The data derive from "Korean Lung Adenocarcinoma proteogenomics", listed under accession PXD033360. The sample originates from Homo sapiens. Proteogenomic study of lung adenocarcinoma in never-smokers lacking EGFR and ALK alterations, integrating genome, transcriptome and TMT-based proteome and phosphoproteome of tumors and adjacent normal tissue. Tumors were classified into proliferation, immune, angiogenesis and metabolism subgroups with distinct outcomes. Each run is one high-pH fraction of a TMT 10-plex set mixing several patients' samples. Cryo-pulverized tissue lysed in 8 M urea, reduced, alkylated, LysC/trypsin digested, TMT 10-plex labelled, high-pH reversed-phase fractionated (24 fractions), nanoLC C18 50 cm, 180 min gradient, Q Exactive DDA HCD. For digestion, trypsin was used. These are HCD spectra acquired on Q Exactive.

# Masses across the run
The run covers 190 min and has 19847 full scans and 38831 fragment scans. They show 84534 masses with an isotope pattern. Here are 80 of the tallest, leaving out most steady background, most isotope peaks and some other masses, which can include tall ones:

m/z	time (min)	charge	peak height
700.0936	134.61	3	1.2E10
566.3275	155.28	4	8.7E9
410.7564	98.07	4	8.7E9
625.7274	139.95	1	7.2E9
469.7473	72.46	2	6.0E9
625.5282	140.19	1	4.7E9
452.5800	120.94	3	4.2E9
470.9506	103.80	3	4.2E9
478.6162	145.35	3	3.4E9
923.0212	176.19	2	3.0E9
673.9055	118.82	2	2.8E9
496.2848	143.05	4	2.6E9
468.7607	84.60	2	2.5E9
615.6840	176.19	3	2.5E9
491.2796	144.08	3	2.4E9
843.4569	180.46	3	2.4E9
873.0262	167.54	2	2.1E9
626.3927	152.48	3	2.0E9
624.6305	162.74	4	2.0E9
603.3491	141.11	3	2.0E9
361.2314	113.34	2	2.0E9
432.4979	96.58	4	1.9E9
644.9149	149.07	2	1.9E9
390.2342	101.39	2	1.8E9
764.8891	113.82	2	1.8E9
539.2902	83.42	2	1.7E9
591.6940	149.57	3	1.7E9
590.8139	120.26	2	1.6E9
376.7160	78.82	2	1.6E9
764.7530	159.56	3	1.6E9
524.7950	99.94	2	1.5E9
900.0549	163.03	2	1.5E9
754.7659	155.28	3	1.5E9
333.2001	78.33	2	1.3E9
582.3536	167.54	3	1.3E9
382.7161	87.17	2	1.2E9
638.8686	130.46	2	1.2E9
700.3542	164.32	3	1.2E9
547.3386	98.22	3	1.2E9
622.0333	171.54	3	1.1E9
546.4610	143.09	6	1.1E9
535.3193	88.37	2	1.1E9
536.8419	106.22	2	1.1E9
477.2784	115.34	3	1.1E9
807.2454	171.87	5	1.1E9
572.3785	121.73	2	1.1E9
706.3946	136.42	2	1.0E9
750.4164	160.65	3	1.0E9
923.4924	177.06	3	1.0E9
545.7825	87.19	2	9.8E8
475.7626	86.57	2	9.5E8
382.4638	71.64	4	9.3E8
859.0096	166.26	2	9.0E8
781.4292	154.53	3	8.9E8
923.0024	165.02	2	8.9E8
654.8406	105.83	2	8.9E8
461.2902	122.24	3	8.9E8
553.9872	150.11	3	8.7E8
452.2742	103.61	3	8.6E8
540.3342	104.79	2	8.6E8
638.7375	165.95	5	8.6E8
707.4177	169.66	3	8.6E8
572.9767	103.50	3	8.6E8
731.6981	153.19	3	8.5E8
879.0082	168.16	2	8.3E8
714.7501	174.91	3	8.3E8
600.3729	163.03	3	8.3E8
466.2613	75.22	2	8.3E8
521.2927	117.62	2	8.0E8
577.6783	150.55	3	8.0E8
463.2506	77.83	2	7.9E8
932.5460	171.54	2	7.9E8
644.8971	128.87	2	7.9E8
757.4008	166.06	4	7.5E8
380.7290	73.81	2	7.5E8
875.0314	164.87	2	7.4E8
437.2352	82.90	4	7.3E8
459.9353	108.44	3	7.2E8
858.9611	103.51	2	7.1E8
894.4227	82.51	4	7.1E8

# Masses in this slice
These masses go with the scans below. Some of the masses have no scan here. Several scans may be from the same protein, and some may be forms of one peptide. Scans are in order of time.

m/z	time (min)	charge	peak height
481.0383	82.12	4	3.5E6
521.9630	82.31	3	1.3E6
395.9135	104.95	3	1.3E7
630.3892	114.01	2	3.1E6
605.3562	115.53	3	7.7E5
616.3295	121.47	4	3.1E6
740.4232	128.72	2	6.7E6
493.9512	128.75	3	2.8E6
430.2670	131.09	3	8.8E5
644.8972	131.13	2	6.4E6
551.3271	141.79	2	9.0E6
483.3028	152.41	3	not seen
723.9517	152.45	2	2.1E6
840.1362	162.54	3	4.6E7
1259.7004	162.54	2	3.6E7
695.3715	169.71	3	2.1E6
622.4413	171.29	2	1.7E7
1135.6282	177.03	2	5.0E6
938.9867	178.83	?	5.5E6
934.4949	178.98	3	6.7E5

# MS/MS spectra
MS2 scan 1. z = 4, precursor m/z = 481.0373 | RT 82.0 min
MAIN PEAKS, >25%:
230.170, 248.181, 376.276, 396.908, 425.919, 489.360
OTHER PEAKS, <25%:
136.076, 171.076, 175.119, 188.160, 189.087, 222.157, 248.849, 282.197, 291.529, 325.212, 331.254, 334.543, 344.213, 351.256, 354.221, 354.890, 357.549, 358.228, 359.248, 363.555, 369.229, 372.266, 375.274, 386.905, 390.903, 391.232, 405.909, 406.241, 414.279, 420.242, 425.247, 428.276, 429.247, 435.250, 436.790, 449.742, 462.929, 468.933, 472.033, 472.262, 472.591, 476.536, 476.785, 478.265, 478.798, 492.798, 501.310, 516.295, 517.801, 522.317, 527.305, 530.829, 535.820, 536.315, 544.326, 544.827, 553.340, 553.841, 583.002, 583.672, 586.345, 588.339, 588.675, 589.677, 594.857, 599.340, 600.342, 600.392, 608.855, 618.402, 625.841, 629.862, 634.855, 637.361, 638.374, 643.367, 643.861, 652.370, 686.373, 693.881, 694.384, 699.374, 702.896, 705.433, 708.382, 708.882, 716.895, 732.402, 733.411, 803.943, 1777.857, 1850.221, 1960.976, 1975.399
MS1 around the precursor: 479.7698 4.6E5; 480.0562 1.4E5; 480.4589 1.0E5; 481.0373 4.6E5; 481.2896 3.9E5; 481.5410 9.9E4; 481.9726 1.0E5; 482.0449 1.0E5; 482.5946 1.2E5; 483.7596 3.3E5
Identified fragments: 376.276 y1+; 489.360 y2+; 618.402 y3+; 705.433 y4+; 372.266 b2++; 436.790 b3++; 291.529 b3+++; 501.310 b4++; 334.543 b4+++; 544.827 b5++; 363.555 b5+++; 608.855 b6++; 406.241 b6+++; 652.370 b7++; 435.250 b7+++; 716.895 b8++; 478.265 b8+++; 359.248 y1-NH3+; 600.392 y3-H2O+; 344.213 y4-H2O++; 428.276 b3-NH3++; 492.798 b4-NH3++; 535.820 b5-H2O++; 536.315 b5-NH3++; 600.342 b6-NH3++; 643.367 b7-H2O++; 643.861 b7-NH3++; 708.382 b8-NH3++; 476.536 parent-H2O++++; 476.785 parent-NH3++++; 230.170 whole tag; 708.882 b8-NH3++ iso1
Best match: [+229.1629]-K[+229.1629]REESQSEIK[+229.1629]
P(correct): 99%

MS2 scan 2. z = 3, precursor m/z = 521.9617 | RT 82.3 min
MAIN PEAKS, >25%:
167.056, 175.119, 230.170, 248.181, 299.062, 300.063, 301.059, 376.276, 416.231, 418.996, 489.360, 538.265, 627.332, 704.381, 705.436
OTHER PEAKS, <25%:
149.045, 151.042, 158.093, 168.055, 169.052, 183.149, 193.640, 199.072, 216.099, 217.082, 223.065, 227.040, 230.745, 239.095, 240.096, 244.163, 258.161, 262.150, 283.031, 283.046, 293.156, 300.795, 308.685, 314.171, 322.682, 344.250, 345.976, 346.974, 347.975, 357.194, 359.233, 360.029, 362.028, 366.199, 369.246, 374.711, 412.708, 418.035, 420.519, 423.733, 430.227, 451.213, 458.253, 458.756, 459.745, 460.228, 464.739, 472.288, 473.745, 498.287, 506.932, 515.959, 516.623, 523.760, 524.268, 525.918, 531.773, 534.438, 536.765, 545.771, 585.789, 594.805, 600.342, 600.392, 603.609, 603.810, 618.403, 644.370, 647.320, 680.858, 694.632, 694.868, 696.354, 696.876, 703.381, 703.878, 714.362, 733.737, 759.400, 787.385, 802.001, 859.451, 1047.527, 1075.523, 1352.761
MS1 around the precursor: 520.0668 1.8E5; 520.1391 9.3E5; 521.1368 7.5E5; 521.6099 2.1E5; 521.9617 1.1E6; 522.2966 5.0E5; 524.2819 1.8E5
Compared with scan 1, this peptide measures about 357.26 Da lighter. The peaks in common include scan 1's y1+, y2+, y3+ and y4+. Moved by the same mass, divided by the ion's charge: that scan's b2++ to 193.640 (b1++ here), b3++ to 258.161 (b2++ here), b4++ to 322.682 (b3++ here), b5++ to 366.199 (b4++ here), b6++ to 430.227 (b5++ here).
Identified fragments: 376.276 y1+; 489.360 y2+; 618.403 y3+; 705.436 y4+; 193.640 b1++; 258.161 b2++; 322.682 b3++; 366.199 b4++; 859.451 b5+; 430.227 b5++; 473.745 b6++; 1075.523 b7+; 538.265 b7++; 594.805 b8++; 600.392 y3-H2O+; 498.287 b2-NH3+; 627.332 b3-NH3+; 314.171 b3-NH3++; 714.362 b4-NH3+; 357.194 b4-H2O++; 464.739 b6-H2O++; 1047.527 a7+; 515.959 parent-H2O+++; 230.170 whole tag
Best match: [+229.1629]-REESQSEIK[+229.1629]
P(correct): 99%
Probable second peptide in the scan: [+229.1629]-STNDRDATPLSR (3+), giving 175.119 y1+; 262.150 y2+; 472.288 y4+; 644.370 y6+; 647.320 b4+; 759.400 y7+

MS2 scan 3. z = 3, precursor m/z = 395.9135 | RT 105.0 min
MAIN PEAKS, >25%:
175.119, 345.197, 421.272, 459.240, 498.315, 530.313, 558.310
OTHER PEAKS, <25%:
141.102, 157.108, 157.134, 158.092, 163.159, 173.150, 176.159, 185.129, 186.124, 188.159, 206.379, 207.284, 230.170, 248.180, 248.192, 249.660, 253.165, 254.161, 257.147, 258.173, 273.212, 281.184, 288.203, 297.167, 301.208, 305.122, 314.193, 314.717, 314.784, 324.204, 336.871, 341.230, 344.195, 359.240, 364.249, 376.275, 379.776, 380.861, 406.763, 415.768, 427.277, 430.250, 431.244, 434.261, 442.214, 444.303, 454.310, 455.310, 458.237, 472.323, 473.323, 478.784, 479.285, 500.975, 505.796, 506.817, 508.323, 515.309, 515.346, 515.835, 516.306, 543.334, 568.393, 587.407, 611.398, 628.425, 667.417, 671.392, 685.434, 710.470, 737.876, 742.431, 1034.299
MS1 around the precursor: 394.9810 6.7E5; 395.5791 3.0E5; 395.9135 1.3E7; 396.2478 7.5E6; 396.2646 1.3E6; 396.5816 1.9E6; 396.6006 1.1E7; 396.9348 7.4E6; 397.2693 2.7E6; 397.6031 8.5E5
Identified fragments: 175.119 y1+; 288.203 y2+; 444.303 y3+; 515.346 y4+; 258.173 y4++; 628.425 y5+; 314.717 y5++; 558.310 b3+; 671.392 b4+; 742.431 b5+; 157.108 y1-H2O+; 158.092 y1-NH3+; 427.277 y3-NH3+; 498.315 y4-NH3+; 249.660 y4-NH3++; 611.398 y5-NH3+; 530.313 a3+; 341.230 LAR internal; 454.310 LARL internal; 230.170 whole tag
Best match: [+229.1629]-EQALARLR
P(correct): 90%

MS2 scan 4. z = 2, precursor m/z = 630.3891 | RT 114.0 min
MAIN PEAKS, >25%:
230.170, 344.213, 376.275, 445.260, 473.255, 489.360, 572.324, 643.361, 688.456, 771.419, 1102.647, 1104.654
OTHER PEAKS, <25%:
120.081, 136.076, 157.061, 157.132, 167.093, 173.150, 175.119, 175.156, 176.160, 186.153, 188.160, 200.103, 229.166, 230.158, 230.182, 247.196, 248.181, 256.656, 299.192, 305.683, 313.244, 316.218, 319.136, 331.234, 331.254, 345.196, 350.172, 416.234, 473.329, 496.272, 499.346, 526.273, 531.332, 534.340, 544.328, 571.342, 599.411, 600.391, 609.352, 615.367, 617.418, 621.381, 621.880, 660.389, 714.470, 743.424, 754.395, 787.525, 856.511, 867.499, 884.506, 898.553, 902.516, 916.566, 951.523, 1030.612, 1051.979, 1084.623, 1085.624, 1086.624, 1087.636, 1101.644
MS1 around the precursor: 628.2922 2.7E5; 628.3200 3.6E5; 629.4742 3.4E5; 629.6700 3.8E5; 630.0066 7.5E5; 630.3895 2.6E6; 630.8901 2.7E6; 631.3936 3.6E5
Identified fragments: 376.275 y1+; 489.360 y2+; 617.418 y3+; 688.456 y4+; 787.525 y5+; 916.566 y6+; 344.213 b1+; 473.255 b2+; 572.324 b3+; 643.361 b4+; 771.419 b5+; 884.506 b6+; 599.411 y3-H2O+; 600.391 y3-NH3+; 898.553 y6-H2O+; 754.395 b5-NH3+; 316.218 a1+; 445.260 a2+; 544.328 a3+; 615.367 a4+; 743.424 a5+; 856.511 a6+; 621.381 parent-H2O++; 621.880 parent-NH3++; 200.103 AQ internal; 230.170 whole tag
Best match: [+229.1629]-NEVAQLK[+229.1629]
P(correct): 99%

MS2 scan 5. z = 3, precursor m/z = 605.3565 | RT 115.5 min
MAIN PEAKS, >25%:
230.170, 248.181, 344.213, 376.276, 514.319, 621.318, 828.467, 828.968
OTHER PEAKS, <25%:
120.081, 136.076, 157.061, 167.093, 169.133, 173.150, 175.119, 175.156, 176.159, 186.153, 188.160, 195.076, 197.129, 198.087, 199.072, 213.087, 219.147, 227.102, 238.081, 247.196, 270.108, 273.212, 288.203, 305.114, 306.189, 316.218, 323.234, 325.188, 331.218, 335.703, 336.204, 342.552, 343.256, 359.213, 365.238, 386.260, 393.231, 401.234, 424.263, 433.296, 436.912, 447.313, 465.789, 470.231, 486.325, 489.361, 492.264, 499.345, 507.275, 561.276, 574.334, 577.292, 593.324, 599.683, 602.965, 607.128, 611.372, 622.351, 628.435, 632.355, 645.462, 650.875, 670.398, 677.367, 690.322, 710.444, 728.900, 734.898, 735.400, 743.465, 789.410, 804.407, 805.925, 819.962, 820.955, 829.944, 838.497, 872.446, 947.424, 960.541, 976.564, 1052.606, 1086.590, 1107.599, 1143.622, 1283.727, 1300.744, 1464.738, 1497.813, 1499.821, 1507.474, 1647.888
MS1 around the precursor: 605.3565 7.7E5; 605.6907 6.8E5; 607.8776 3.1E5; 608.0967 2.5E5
Identified fragments: 376.276 y1+; 489.361 y2+; 645.462 y3+; 323.234 y3++; 424.263 y5++; 976.564 y6+; 1300.744 y9+; 650.875 y9++; 344.213 b1+; 401.234 b2+; 514.319 b3+; 611.372 b4+; 710.444 b5+; 838.497 b6+; 628.435 y3-NH3+; 743.465 y4-NH3+; 1283.727 y9-NH3+; 316.218 a1+; 486.325 a3+; 599.683 parent-NH3+++; 325.188 PVQ internal; 230.170 whole tag
Best match: [+229.1629]-NGLPVQESDRLK[+229.1629]
P(correct): 99%

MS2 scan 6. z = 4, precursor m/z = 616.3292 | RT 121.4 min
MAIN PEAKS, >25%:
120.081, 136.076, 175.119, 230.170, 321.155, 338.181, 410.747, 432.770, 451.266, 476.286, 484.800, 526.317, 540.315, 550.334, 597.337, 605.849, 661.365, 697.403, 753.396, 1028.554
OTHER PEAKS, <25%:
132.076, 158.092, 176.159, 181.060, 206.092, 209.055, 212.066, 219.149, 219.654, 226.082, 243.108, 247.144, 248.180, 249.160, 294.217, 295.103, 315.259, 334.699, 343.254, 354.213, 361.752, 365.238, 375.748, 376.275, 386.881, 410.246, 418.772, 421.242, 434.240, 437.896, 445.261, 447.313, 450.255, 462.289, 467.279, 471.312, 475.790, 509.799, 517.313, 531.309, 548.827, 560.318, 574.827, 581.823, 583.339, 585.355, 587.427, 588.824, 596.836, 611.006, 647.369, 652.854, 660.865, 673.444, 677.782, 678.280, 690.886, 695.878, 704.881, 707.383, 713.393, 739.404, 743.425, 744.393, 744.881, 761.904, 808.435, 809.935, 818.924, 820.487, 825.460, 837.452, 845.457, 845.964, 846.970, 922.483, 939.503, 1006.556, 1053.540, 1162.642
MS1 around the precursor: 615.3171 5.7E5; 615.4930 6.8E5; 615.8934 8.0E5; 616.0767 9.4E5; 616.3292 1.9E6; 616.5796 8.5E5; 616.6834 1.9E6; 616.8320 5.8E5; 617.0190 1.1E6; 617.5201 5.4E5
Identified fragments: 175.119 y1+; 338.181 y2+; 451.266 y3+; 550.334 y4+; 697.403 y5+; 825.460 y6+; 939.503 y7+; 1053.540 y8+; 587.427 b1+; 294.217 b1++; 375.748 b2++; 432.770 b3++; 476.286 b4++; 540.315 b5++; 597.337 b6++; 661.365 b7++; 704.881 b8++; 761.904 b9++; 818.924 b10++; 158.092 y1-NH3+; 321.155 y2-NH3+; 434.240 y3-NH3+; 808.435 y6-NH3+; 922.483 y7-NH3+; 467.279 b4-H2O++; 531.309 b5-H2O++; 588.824 b6-NH3++; 652.854 b7-NH3++; 695.878 b8-H2O++; 753.396 b9-NH3++; 219.149 FV-CO internal; 243.108 QN internal; 247.144 FV internal; 120.081 immonium F; 136.076 immonium Y; 230.170 whole tag
Best match: [+229.1629]-K[+229.1629]YNSQNQSNNQFVLYR as its M+1 isotope
P(correct): 99%

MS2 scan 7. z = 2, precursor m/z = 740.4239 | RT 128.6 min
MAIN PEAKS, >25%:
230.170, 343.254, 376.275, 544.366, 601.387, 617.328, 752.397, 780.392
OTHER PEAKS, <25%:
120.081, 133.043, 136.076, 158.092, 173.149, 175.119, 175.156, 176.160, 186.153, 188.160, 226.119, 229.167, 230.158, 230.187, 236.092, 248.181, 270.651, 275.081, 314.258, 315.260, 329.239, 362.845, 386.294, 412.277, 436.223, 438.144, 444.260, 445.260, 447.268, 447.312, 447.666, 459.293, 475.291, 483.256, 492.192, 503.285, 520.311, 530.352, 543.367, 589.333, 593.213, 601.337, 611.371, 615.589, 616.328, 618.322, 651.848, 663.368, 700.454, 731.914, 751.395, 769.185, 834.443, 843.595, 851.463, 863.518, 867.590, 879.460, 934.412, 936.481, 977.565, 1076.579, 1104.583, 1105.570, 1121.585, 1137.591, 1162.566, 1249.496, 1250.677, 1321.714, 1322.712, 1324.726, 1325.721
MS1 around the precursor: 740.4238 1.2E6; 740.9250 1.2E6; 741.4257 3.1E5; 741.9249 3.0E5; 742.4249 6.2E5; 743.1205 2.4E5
Identified fragments: 376.275 y1+; 447.312 y2+; 544.366 y3+; 601.387 y4+; 700.454 y5+; 863.518 y6+; 977.565 y7+; 1137.591 y8+; 343.254 b1+; 503.285 b2+; 617.328 b3+; 780.392 b4+; 879.460 b5+; 936.481 b6+; 315.260 a1+; 475.291 a2+; 589.333 a3+; 752.397 a4+; 851.463 a5+; 731.914 parent-NH3++; 226.119 GPA internal; 275.081 C[+57.0215]N internal; 438.144 C[+57.0215]NY internal; 133.043 immonium C(cam); 136.076 immonium Y; 230.170 whole tag
Best match: [+229.1629]-IC[+57.0215]NYVGPAK[+229.1629]
P(correct): 99%

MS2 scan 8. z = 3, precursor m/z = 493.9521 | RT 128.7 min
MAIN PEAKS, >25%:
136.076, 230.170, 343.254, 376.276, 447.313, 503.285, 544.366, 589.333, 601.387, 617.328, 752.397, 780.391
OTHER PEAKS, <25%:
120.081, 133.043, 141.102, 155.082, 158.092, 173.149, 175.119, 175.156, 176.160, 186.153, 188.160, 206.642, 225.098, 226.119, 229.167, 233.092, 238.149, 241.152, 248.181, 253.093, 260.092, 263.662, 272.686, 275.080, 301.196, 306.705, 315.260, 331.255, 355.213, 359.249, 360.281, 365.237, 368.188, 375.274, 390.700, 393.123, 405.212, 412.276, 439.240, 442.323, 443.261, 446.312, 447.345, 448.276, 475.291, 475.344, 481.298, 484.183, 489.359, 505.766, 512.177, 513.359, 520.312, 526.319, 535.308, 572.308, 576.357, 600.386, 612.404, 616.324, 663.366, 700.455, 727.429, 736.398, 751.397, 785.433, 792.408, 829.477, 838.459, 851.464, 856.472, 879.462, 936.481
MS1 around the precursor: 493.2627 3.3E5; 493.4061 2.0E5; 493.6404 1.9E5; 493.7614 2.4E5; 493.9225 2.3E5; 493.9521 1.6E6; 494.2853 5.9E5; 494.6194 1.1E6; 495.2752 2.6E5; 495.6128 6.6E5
The same neutral mass as scan 7, in a different charge state and at about the same time. Recurring here: that scan's b4+, b5+, b6+, y1+, y2+, y3+, y4+ and y5+.
Identified fragments: 376.276 y1+; 447.313 y2+; 544.366 y3+; 272.686 y3++; 601.387 y4+; 301.196 y4++; 700.455 y5+; 343.254 b1+; 503.285 b2+; 617.328 b3+; 780.391 b4+; 879.462 b5+; 936.481 b6+; 359.249 y1-NH3+; 315.260 a1+; 475.291 a2+; 589.333 a3+; 752.397 a4+; 851.464 a5+; 155.082 GP internal; 226.119 GPA internal; 275.080 C[+57.0215]N internal; 133.043 immonium C(cam); 136.076 immonium Y; 230.170 whole tag
Best match: [+229.1629]-IC[+57.0215]NYVGPAK[+229.1629]
P(correct): 99%

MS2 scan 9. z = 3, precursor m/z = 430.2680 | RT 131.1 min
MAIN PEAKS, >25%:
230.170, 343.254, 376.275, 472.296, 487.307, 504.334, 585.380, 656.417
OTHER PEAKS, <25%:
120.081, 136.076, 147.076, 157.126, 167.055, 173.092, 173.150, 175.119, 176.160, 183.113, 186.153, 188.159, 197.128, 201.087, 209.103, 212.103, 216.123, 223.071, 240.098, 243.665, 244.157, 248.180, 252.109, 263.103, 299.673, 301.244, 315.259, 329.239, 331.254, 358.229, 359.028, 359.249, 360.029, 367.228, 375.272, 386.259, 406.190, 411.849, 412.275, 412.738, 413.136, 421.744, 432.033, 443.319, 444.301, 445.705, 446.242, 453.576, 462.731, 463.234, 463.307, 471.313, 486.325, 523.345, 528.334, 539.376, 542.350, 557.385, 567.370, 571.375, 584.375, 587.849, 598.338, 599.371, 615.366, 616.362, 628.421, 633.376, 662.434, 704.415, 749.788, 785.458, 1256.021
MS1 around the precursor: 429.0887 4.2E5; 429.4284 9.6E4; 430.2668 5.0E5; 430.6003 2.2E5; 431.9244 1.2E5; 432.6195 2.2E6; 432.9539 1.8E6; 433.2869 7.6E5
Identified fragments: 376.275 y1+; 504.334 y2+; 633.376 y3+; 704.415 y4+; 343.254 b1+; 472.296 b2+; 585.380 b3+; 656.417 b4+; 785.458 b5+; 359.249 y1-NH3+; 486.325 y2-H2O+; 487.307 y2-NH3+; 244.157 y2-NH3++; 615.366 y3-H2O+; 567.370 b3-H2O+; 315.259 a1+; 444.301 a2+; 557.385 a3+; 628.421 a4+; 173.092 AE-CO internal; 201.087 AE internal; 230.170 whole tag
Best match: [+229.1629]-LELAEQK[+229.1629]
P(correct): 99%

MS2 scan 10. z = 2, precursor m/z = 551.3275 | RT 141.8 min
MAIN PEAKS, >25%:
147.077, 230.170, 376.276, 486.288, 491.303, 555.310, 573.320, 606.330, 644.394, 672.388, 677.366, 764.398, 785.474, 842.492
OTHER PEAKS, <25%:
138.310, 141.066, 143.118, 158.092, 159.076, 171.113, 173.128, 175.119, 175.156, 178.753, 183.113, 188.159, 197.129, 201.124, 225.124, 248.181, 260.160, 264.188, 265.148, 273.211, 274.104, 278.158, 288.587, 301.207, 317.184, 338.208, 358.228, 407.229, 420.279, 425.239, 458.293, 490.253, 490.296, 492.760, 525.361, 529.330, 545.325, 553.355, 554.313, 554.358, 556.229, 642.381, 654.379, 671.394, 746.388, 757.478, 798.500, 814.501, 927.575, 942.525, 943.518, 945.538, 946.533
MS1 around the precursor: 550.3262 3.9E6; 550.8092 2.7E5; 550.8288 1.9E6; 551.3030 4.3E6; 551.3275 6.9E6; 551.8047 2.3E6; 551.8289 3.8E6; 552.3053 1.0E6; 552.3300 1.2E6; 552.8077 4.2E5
Identified fragments: 147.077 y1+; 260.160 y2+; 317.184 y3+; 529.330 y5+; 301.207 b1+; 358.228 b2+; 486.288 b3+; 573.320 b4+; 672.388 b5+; 785.474 b6+; 842.492 b7+; 555.310 b4-H2O+; 654.379 b5-H2O+; 273.211 a1+; 458.293 a3+; 545.325 a4+; 644.394 a5+; 757.478 a6+; 814.501 a7+; 143.118 IG-CO internal; 171.113 IG internal; 230.170 whole tag
Best match: [+229.1629]-AGQSVIGLQ
P(correct): 99%

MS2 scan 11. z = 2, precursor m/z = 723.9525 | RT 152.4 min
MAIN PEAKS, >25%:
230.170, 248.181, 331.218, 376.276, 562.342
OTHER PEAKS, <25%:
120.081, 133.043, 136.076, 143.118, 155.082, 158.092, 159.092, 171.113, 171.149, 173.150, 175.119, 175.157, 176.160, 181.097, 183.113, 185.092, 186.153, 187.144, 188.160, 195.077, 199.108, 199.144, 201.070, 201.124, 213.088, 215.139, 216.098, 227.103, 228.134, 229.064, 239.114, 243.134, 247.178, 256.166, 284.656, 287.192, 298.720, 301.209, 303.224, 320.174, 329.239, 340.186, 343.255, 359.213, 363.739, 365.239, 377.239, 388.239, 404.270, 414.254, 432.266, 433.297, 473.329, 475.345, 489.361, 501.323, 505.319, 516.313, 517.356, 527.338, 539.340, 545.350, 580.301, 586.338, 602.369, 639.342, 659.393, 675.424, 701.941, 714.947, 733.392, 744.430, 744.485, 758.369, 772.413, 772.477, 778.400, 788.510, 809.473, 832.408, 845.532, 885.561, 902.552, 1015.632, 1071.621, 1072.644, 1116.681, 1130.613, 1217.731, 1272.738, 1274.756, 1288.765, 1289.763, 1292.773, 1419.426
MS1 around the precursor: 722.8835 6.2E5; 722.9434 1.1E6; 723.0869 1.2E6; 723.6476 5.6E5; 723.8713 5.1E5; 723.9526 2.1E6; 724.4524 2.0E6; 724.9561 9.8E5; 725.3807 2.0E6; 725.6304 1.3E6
Identified fragments: 376.276 y1+; 505.319 y2+; 562.342 y3+; 675.424 y4+; 788.510 y5+; 845.532 y6+; 902.552 y7+; 1015.632 y8+; 1116.681 y9+; 331.218 b1+; 432.266 b2+; 545.350 b3+; 602.369 b4+; 659.393 b5+; 772.477 b6+; 885.561 b7+; 1071.621 b9+; 414.254 b2-H2O+; 527.338 b3-H2O+; 303.224 a1+; 404.270 a2+; 517.356 a3+; 744.485 a6+; 714.947 parent-H2O++; 228.134 IGG internal; 230.170 whole tag
Best match: [+229.1629]-TTIGGLLGEK[+229.1629]
P(correct): 99%

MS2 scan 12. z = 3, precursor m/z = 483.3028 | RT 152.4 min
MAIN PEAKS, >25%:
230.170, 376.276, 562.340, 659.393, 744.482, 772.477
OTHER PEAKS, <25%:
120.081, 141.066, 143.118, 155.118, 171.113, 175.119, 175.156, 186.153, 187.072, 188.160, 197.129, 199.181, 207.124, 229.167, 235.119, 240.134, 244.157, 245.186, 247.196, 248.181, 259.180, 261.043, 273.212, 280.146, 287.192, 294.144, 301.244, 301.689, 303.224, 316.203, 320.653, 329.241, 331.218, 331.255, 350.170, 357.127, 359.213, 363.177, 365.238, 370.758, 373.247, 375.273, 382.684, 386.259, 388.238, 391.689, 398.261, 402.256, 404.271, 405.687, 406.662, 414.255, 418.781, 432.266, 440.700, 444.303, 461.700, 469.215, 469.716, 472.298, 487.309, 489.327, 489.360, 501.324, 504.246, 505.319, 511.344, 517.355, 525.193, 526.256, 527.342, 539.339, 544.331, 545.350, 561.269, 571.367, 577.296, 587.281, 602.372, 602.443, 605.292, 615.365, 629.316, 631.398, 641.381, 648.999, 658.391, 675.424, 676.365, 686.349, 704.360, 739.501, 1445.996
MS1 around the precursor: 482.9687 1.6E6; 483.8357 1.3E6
Identified fragments: 376.276 y1+; 505.319 y2+; 562.340 y3+; 675.424 y4+; 331.218 b1+; 432.266 b2+; 545.350 b3+; 602.372 b4+; 659.393 b5+; 772.477 b6+; 487.309 y2-H2O+; 244.157 y2-H2O++; 544.331 y3-H2O+; 414.255 b2-H2O+; 527.342 b3-H2O+; 641.381 b5-H2O+; 303.224 a1+; 404.271 a2+; 517.355 a3+; 631.398 a5+; 744.482 a6+; 143.118 IG-CO internal; 171.113 IG internal; 187.072 GE internal; 230.170 whole tag
Best match: [+229.1629]-TTIGGLLGEK[+229.1629] as its M+1 isotope
P(correct): 99%

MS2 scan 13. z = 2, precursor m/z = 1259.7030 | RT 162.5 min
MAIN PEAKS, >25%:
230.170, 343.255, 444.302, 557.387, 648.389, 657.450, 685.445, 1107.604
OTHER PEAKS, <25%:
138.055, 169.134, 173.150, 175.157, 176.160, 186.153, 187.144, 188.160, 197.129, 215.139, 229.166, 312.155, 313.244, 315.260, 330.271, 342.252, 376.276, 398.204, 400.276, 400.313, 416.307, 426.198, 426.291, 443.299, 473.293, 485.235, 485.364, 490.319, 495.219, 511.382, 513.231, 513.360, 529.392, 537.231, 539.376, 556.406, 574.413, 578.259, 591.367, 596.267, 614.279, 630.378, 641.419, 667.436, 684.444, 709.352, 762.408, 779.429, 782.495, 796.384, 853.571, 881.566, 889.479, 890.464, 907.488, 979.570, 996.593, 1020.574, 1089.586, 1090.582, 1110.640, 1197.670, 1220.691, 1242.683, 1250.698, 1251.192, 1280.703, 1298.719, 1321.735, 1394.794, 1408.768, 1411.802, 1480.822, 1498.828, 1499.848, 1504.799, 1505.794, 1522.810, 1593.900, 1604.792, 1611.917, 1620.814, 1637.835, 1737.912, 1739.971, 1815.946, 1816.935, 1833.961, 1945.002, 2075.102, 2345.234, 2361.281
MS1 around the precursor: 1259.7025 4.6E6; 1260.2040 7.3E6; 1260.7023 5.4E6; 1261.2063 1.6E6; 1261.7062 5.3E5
Identified fragments: 376.276 y1+; 490.319 y2+; 591.367 y3+; 648.389 y4+; 779.429 y5+; 907.488 y6+; 1020.574 y7+; 1107.604 y8+; 1220.691 y9+; 1321.735 y10+; 1408.768 y11+; 1522.810 y12+; 1637.835 y13+; 1833.961 y15+; 2075.102 y17+; 343.255 b1+; 444.302 b2+; 557.387 b3+; 685.445 b4+; 782.495 b5+; 881.566 b6+; 996.593 b7+; 1110.640 b8+; 1197.670 b9+; 1298.719 b10+; 1411.802 b11+; 1498.828 b12+; 1611.917 b13+; 1739.971 b14+; 473.293 y2-NH3+; 630.378 y4-H2O+; 762.408 y5-NH3+; 889.479 y6-H2O+; 890.464 y6-NH3+; 1089.586 y8-H2O+; 1090.582 y8-NH3+; 1504.799 y12-H2O+; 1505.794 y12-NH3+; 1620.814 y13-NH3+; 1815.946 y15-H2O+; 1816.935 y15-NH3+; 1945.002 y16-NH3+; 426.291 b2-H2O+; 539.376 b3-H2O+; 667.436 b4-H2O+; 979.570 b7-NH3+; 1280.703 b10-H2O+; 1480.822 b12-H2O+; 1593.900 b13-H2O+; 315.260 a1+; 416.307 a2+; 529.392 a3+; 657.450 a4+; 853.571 a6+; 1250.698 parent-H2O++; 1251.192 parent-NH3++; 169.134 PV-CO internal; 187.144 TL-CO internal; 197.129 PV internal; 215.139 TL internal; 312.155 PVD internal; 426.198 PVDN internal; 513.231 PVDNS internal; 614.279 PVDNST internal; 230.170 whole tag
Best match: [+229.1629]-LTLQPVDNSTISLQMGTNK[+229.1629]
P(correct): 99%

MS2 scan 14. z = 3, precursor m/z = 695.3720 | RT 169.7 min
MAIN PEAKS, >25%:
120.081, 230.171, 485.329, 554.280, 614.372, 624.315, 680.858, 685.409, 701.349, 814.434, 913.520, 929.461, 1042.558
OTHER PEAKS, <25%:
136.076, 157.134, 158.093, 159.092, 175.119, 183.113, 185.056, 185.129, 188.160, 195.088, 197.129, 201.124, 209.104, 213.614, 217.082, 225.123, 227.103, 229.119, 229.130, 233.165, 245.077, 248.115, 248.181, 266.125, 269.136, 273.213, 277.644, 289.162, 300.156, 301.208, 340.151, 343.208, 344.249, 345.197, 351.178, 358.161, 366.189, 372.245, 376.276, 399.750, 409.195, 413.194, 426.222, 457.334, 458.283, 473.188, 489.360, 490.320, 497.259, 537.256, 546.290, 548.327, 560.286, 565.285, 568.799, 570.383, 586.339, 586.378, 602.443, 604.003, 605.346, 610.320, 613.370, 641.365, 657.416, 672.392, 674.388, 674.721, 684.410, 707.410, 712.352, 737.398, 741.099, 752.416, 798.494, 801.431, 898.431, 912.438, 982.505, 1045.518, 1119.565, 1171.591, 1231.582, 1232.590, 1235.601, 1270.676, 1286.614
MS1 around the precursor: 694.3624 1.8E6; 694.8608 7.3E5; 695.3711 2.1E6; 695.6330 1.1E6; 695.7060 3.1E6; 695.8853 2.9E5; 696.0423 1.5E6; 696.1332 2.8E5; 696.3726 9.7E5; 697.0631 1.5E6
Identified fragments: 175.119 y1+; 289.162 y3+; 426.222 y4+; 213.614 y4++; 497.259 y5+; 554.280 y6+; 277.644 y6++; 701.349 y7+; 351.178 y7++; 814.434 y8+; 929.461 y9+; 1171.591 y11+; 1286.614 y12+; 301.208 b1+; 372.245 b2+; 485.329 b3+; 614.372 b4+; 685.409 b5+; 798.494 b6+; 913.520 b7+; 1042.558 b8+; 1270.676 b10+; 158.093 y1-NH3+; 409.195 y4-NH3+; 537.256 y6-NH3+; 912.438 y9-NH3+; 273.213 a1+; 344.249 a2+; 457.334 a3+; 586.378 a4+; 657.416 a5+; 157.134 AL-CO internal; 185.129 AL internal; 195.088 HG internal; 201.124 ID-CO internal; 209.104 AH internal; 217.082 DE-CO internal; 229.119 ID internal; 245.077 DE internal; 266.125 GAH internal; 300.156 AID internal; 340.151 IDE-H2O internal; 358.161 IDE internal; 413.194 FGAH internal; 473.188 DELD internal; 120.081 immonium F; 230.171 whole tag
Best match: [+229.1629]-AALEAIDELDLFGAHGGR
P(correct): 99%

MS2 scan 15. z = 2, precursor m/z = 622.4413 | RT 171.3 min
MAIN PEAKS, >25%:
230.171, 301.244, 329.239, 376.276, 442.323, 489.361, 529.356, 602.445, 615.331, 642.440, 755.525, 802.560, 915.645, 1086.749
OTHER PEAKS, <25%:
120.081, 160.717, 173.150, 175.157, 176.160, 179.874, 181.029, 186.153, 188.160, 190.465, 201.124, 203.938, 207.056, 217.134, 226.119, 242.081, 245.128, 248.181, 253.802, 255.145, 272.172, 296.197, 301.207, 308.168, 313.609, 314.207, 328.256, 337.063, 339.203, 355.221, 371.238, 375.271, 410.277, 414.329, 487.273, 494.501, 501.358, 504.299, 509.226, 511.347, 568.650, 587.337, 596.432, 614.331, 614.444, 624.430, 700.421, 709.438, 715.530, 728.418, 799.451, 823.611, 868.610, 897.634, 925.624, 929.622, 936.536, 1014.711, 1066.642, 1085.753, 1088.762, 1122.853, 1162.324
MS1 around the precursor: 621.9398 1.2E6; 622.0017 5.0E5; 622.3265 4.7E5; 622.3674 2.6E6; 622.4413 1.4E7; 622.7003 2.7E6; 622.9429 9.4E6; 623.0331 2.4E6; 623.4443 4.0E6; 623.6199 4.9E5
Identified fragments: 376.276 y1+; 489.361 y2+; 602.445 y3+; 715.530 y4+; 802.560 y5+; 915.645 y6+; 329.239 b1+; 442.323 b2+; 529.356 b3+; 642.440 b4+; 755.525 b5+; 868.610 b6+; 897.634 y6-H2O+; 511.347 b3-H2O+; 624.430 b4-H2O+; 301.244 a1+; 414.329 a2+; 501.358 a3+; 614.444 a4+; 201.124 LS internal; 296.197 LSI-H2O internal; 314.207 LSI internal; 230.171 whole tag
Best match: [+229.1629]-VLSILLK[+229.1629]
P(correct): 85%
Other contenders: [+229.1629]-VISILIK[+229.1629] 10%

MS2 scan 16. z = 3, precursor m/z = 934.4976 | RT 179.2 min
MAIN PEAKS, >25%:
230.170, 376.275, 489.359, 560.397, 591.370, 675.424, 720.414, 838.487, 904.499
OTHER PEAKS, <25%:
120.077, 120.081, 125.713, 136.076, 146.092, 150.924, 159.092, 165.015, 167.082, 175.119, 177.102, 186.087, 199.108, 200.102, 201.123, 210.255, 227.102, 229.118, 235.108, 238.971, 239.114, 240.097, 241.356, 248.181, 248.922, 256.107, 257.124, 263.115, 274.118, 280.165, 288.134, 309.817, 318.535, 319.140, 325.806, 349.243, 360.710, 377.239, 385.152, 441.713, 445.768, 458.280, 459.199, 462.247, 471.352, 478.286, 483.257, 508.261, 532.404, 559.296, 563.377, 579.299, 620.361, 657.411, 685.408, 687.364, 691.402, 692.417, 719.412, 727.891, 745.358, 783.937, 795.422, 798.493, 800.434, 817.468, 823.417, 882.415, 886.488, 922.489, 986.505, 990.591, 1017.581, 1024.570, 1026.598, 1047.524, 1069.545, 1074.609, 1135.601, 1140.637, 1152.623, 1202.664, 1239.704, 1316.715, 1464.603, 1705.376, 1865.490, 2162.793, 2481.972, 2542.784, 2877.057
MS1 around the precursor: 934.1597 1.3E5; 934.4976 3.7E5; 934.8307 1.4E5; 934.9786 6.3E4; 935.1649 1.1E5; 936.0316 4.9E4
Identified fragments: 376.275 y1+; 489.359 y2+; 560.397 y3+; 675.424 y4+; 838.487 y5+; 1024.570 y6+; 1152.623 y7+; 377.239 b1+; 478.286 b2+; 591.370 b3+; 720.414 b4+; 817.468 b5+; 904.499 b6+; 1017.581 b7+; 1074.609 b8+; 1202.664 b9+; 1316.715 b10+; 471.352 y2-H2O+; 657.411 y4-H2O+; 1135.601 y7-NH3+; 886.488 b6-H2O+; 349.243 a1+; 563.377 a3+; 692.417 a4+; 186.087 GQ internal; 199.108 EP-CO internal; 201.123 SL internal; 227.102 EP internal; 257.124 QQ internal; 319.140 NGF internal; 483.257 PSLGQ internal; 120.081 immonium F; 136.076 immonium Y; 159.092 immonium W; 230.170 whole tag
Best match: [+229.1629]-FTLEPSLGQNGFQQWYDALK[+229.1629] as its M+1 isotope
P(correct): 99%

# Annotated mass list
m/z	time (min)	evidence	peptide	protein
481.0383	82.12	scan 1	[+229.1629]-K[+229.1629]REESQSEIK[+229.1629]	PPFIA1
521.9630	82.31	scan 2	[+229.1629]-REESQSEIK[+229.1629]	PPFIA1
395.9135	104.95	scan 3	[+229.1629]-EQALARLR	MYCBP2
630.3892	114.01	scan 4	[+229.1629]-NEVAQLK[+229.1629]	ATF7 (or a close relative)
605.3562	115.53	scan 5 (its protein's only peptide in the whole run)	[+229.1629]-NGLPVQESDRLK[+229.1629]	MYBPC1 (rests on one peptide)
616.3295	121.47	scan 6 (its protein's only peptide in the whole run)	[+229.1629]-K[+229.1629]YNSQNQSNNQFVLYR as its M+1 isotope	KNG1 (rests on one peptide)
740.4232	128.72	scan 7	[+229.1629]-IC[+57.0215]NYVGPAK[+229.1629]	NFKB1
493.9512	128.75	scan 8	[+229.1629]-IC[+57.0215]NYVGPAK[+229.1629]	NFKB1
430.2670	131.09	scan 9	[+229.1629]-LELAEQK[+229.1629]	PPFIA1 (or a close relative)
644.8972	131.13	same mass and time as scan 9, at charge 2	[+229.1629]-LELAEQK[+229.1629]	PPFIA1 (or a close relative)
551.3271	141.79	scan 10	[+229.1629]-AGQSVIGLQ	CNN3
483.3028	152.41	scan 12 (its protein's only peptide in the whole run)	[+229.1629]-TTIGGLLGEK[+229.1629] as its M+1 isotope	HEATR5A (rests on one peptide)
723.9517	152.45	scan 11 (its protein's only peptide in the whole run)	[+229.1629]-TTIGGLLGEK[+229.1629]	HEATR5A (rests on one peptide)
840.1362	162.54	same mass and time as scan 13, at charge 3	[+229.1629]-LTLQPVDNSTISLQMGTNK[+229.1629]	CNN3
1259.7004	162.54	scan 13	[+229.1629]-LTLQPVDNSTISLQMGTNK[+229.1629]	CNN3
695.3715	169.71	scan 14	[+229.1629]-AALEAIDELDLFGAHGGR	PHKA2
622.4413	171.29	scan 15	[+229.1629]-VLSILLK[+229.1629]	NFKB1 (or a close relative)
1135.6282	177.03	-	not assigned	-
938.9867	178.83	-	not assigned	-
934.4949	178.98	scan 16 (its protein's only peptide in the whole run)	[+229.1629]-FTLEPSLGQNGFQQWYDALK[+229.1629] as its M+1 isotope	TBC1D30 (rests on one peptide)

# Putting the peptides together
- Scans 1, 2 and 9: 3 peptides of Liprin-alpha-1 (PPFIA1, Q13136). These scans cover residues 371-377 and 1037-1046 of its 1202 residues. 1 of the peptides could also come from a close relative.
- Scans 7, 8 and 15: 2 peptides of Nuclear factor NF-kappa-B p105 subunit (NFKB1, P19838). These scans cover residues 86-94 and 630-636 of its 968 residues. 1 of the peptides could also come from a close relative.
- Scans 10 and 13: 2 peptides of Calponin-3 (CNN3, Q15417). These scans cover residues 159-167 and 233-251 of its 329 residues.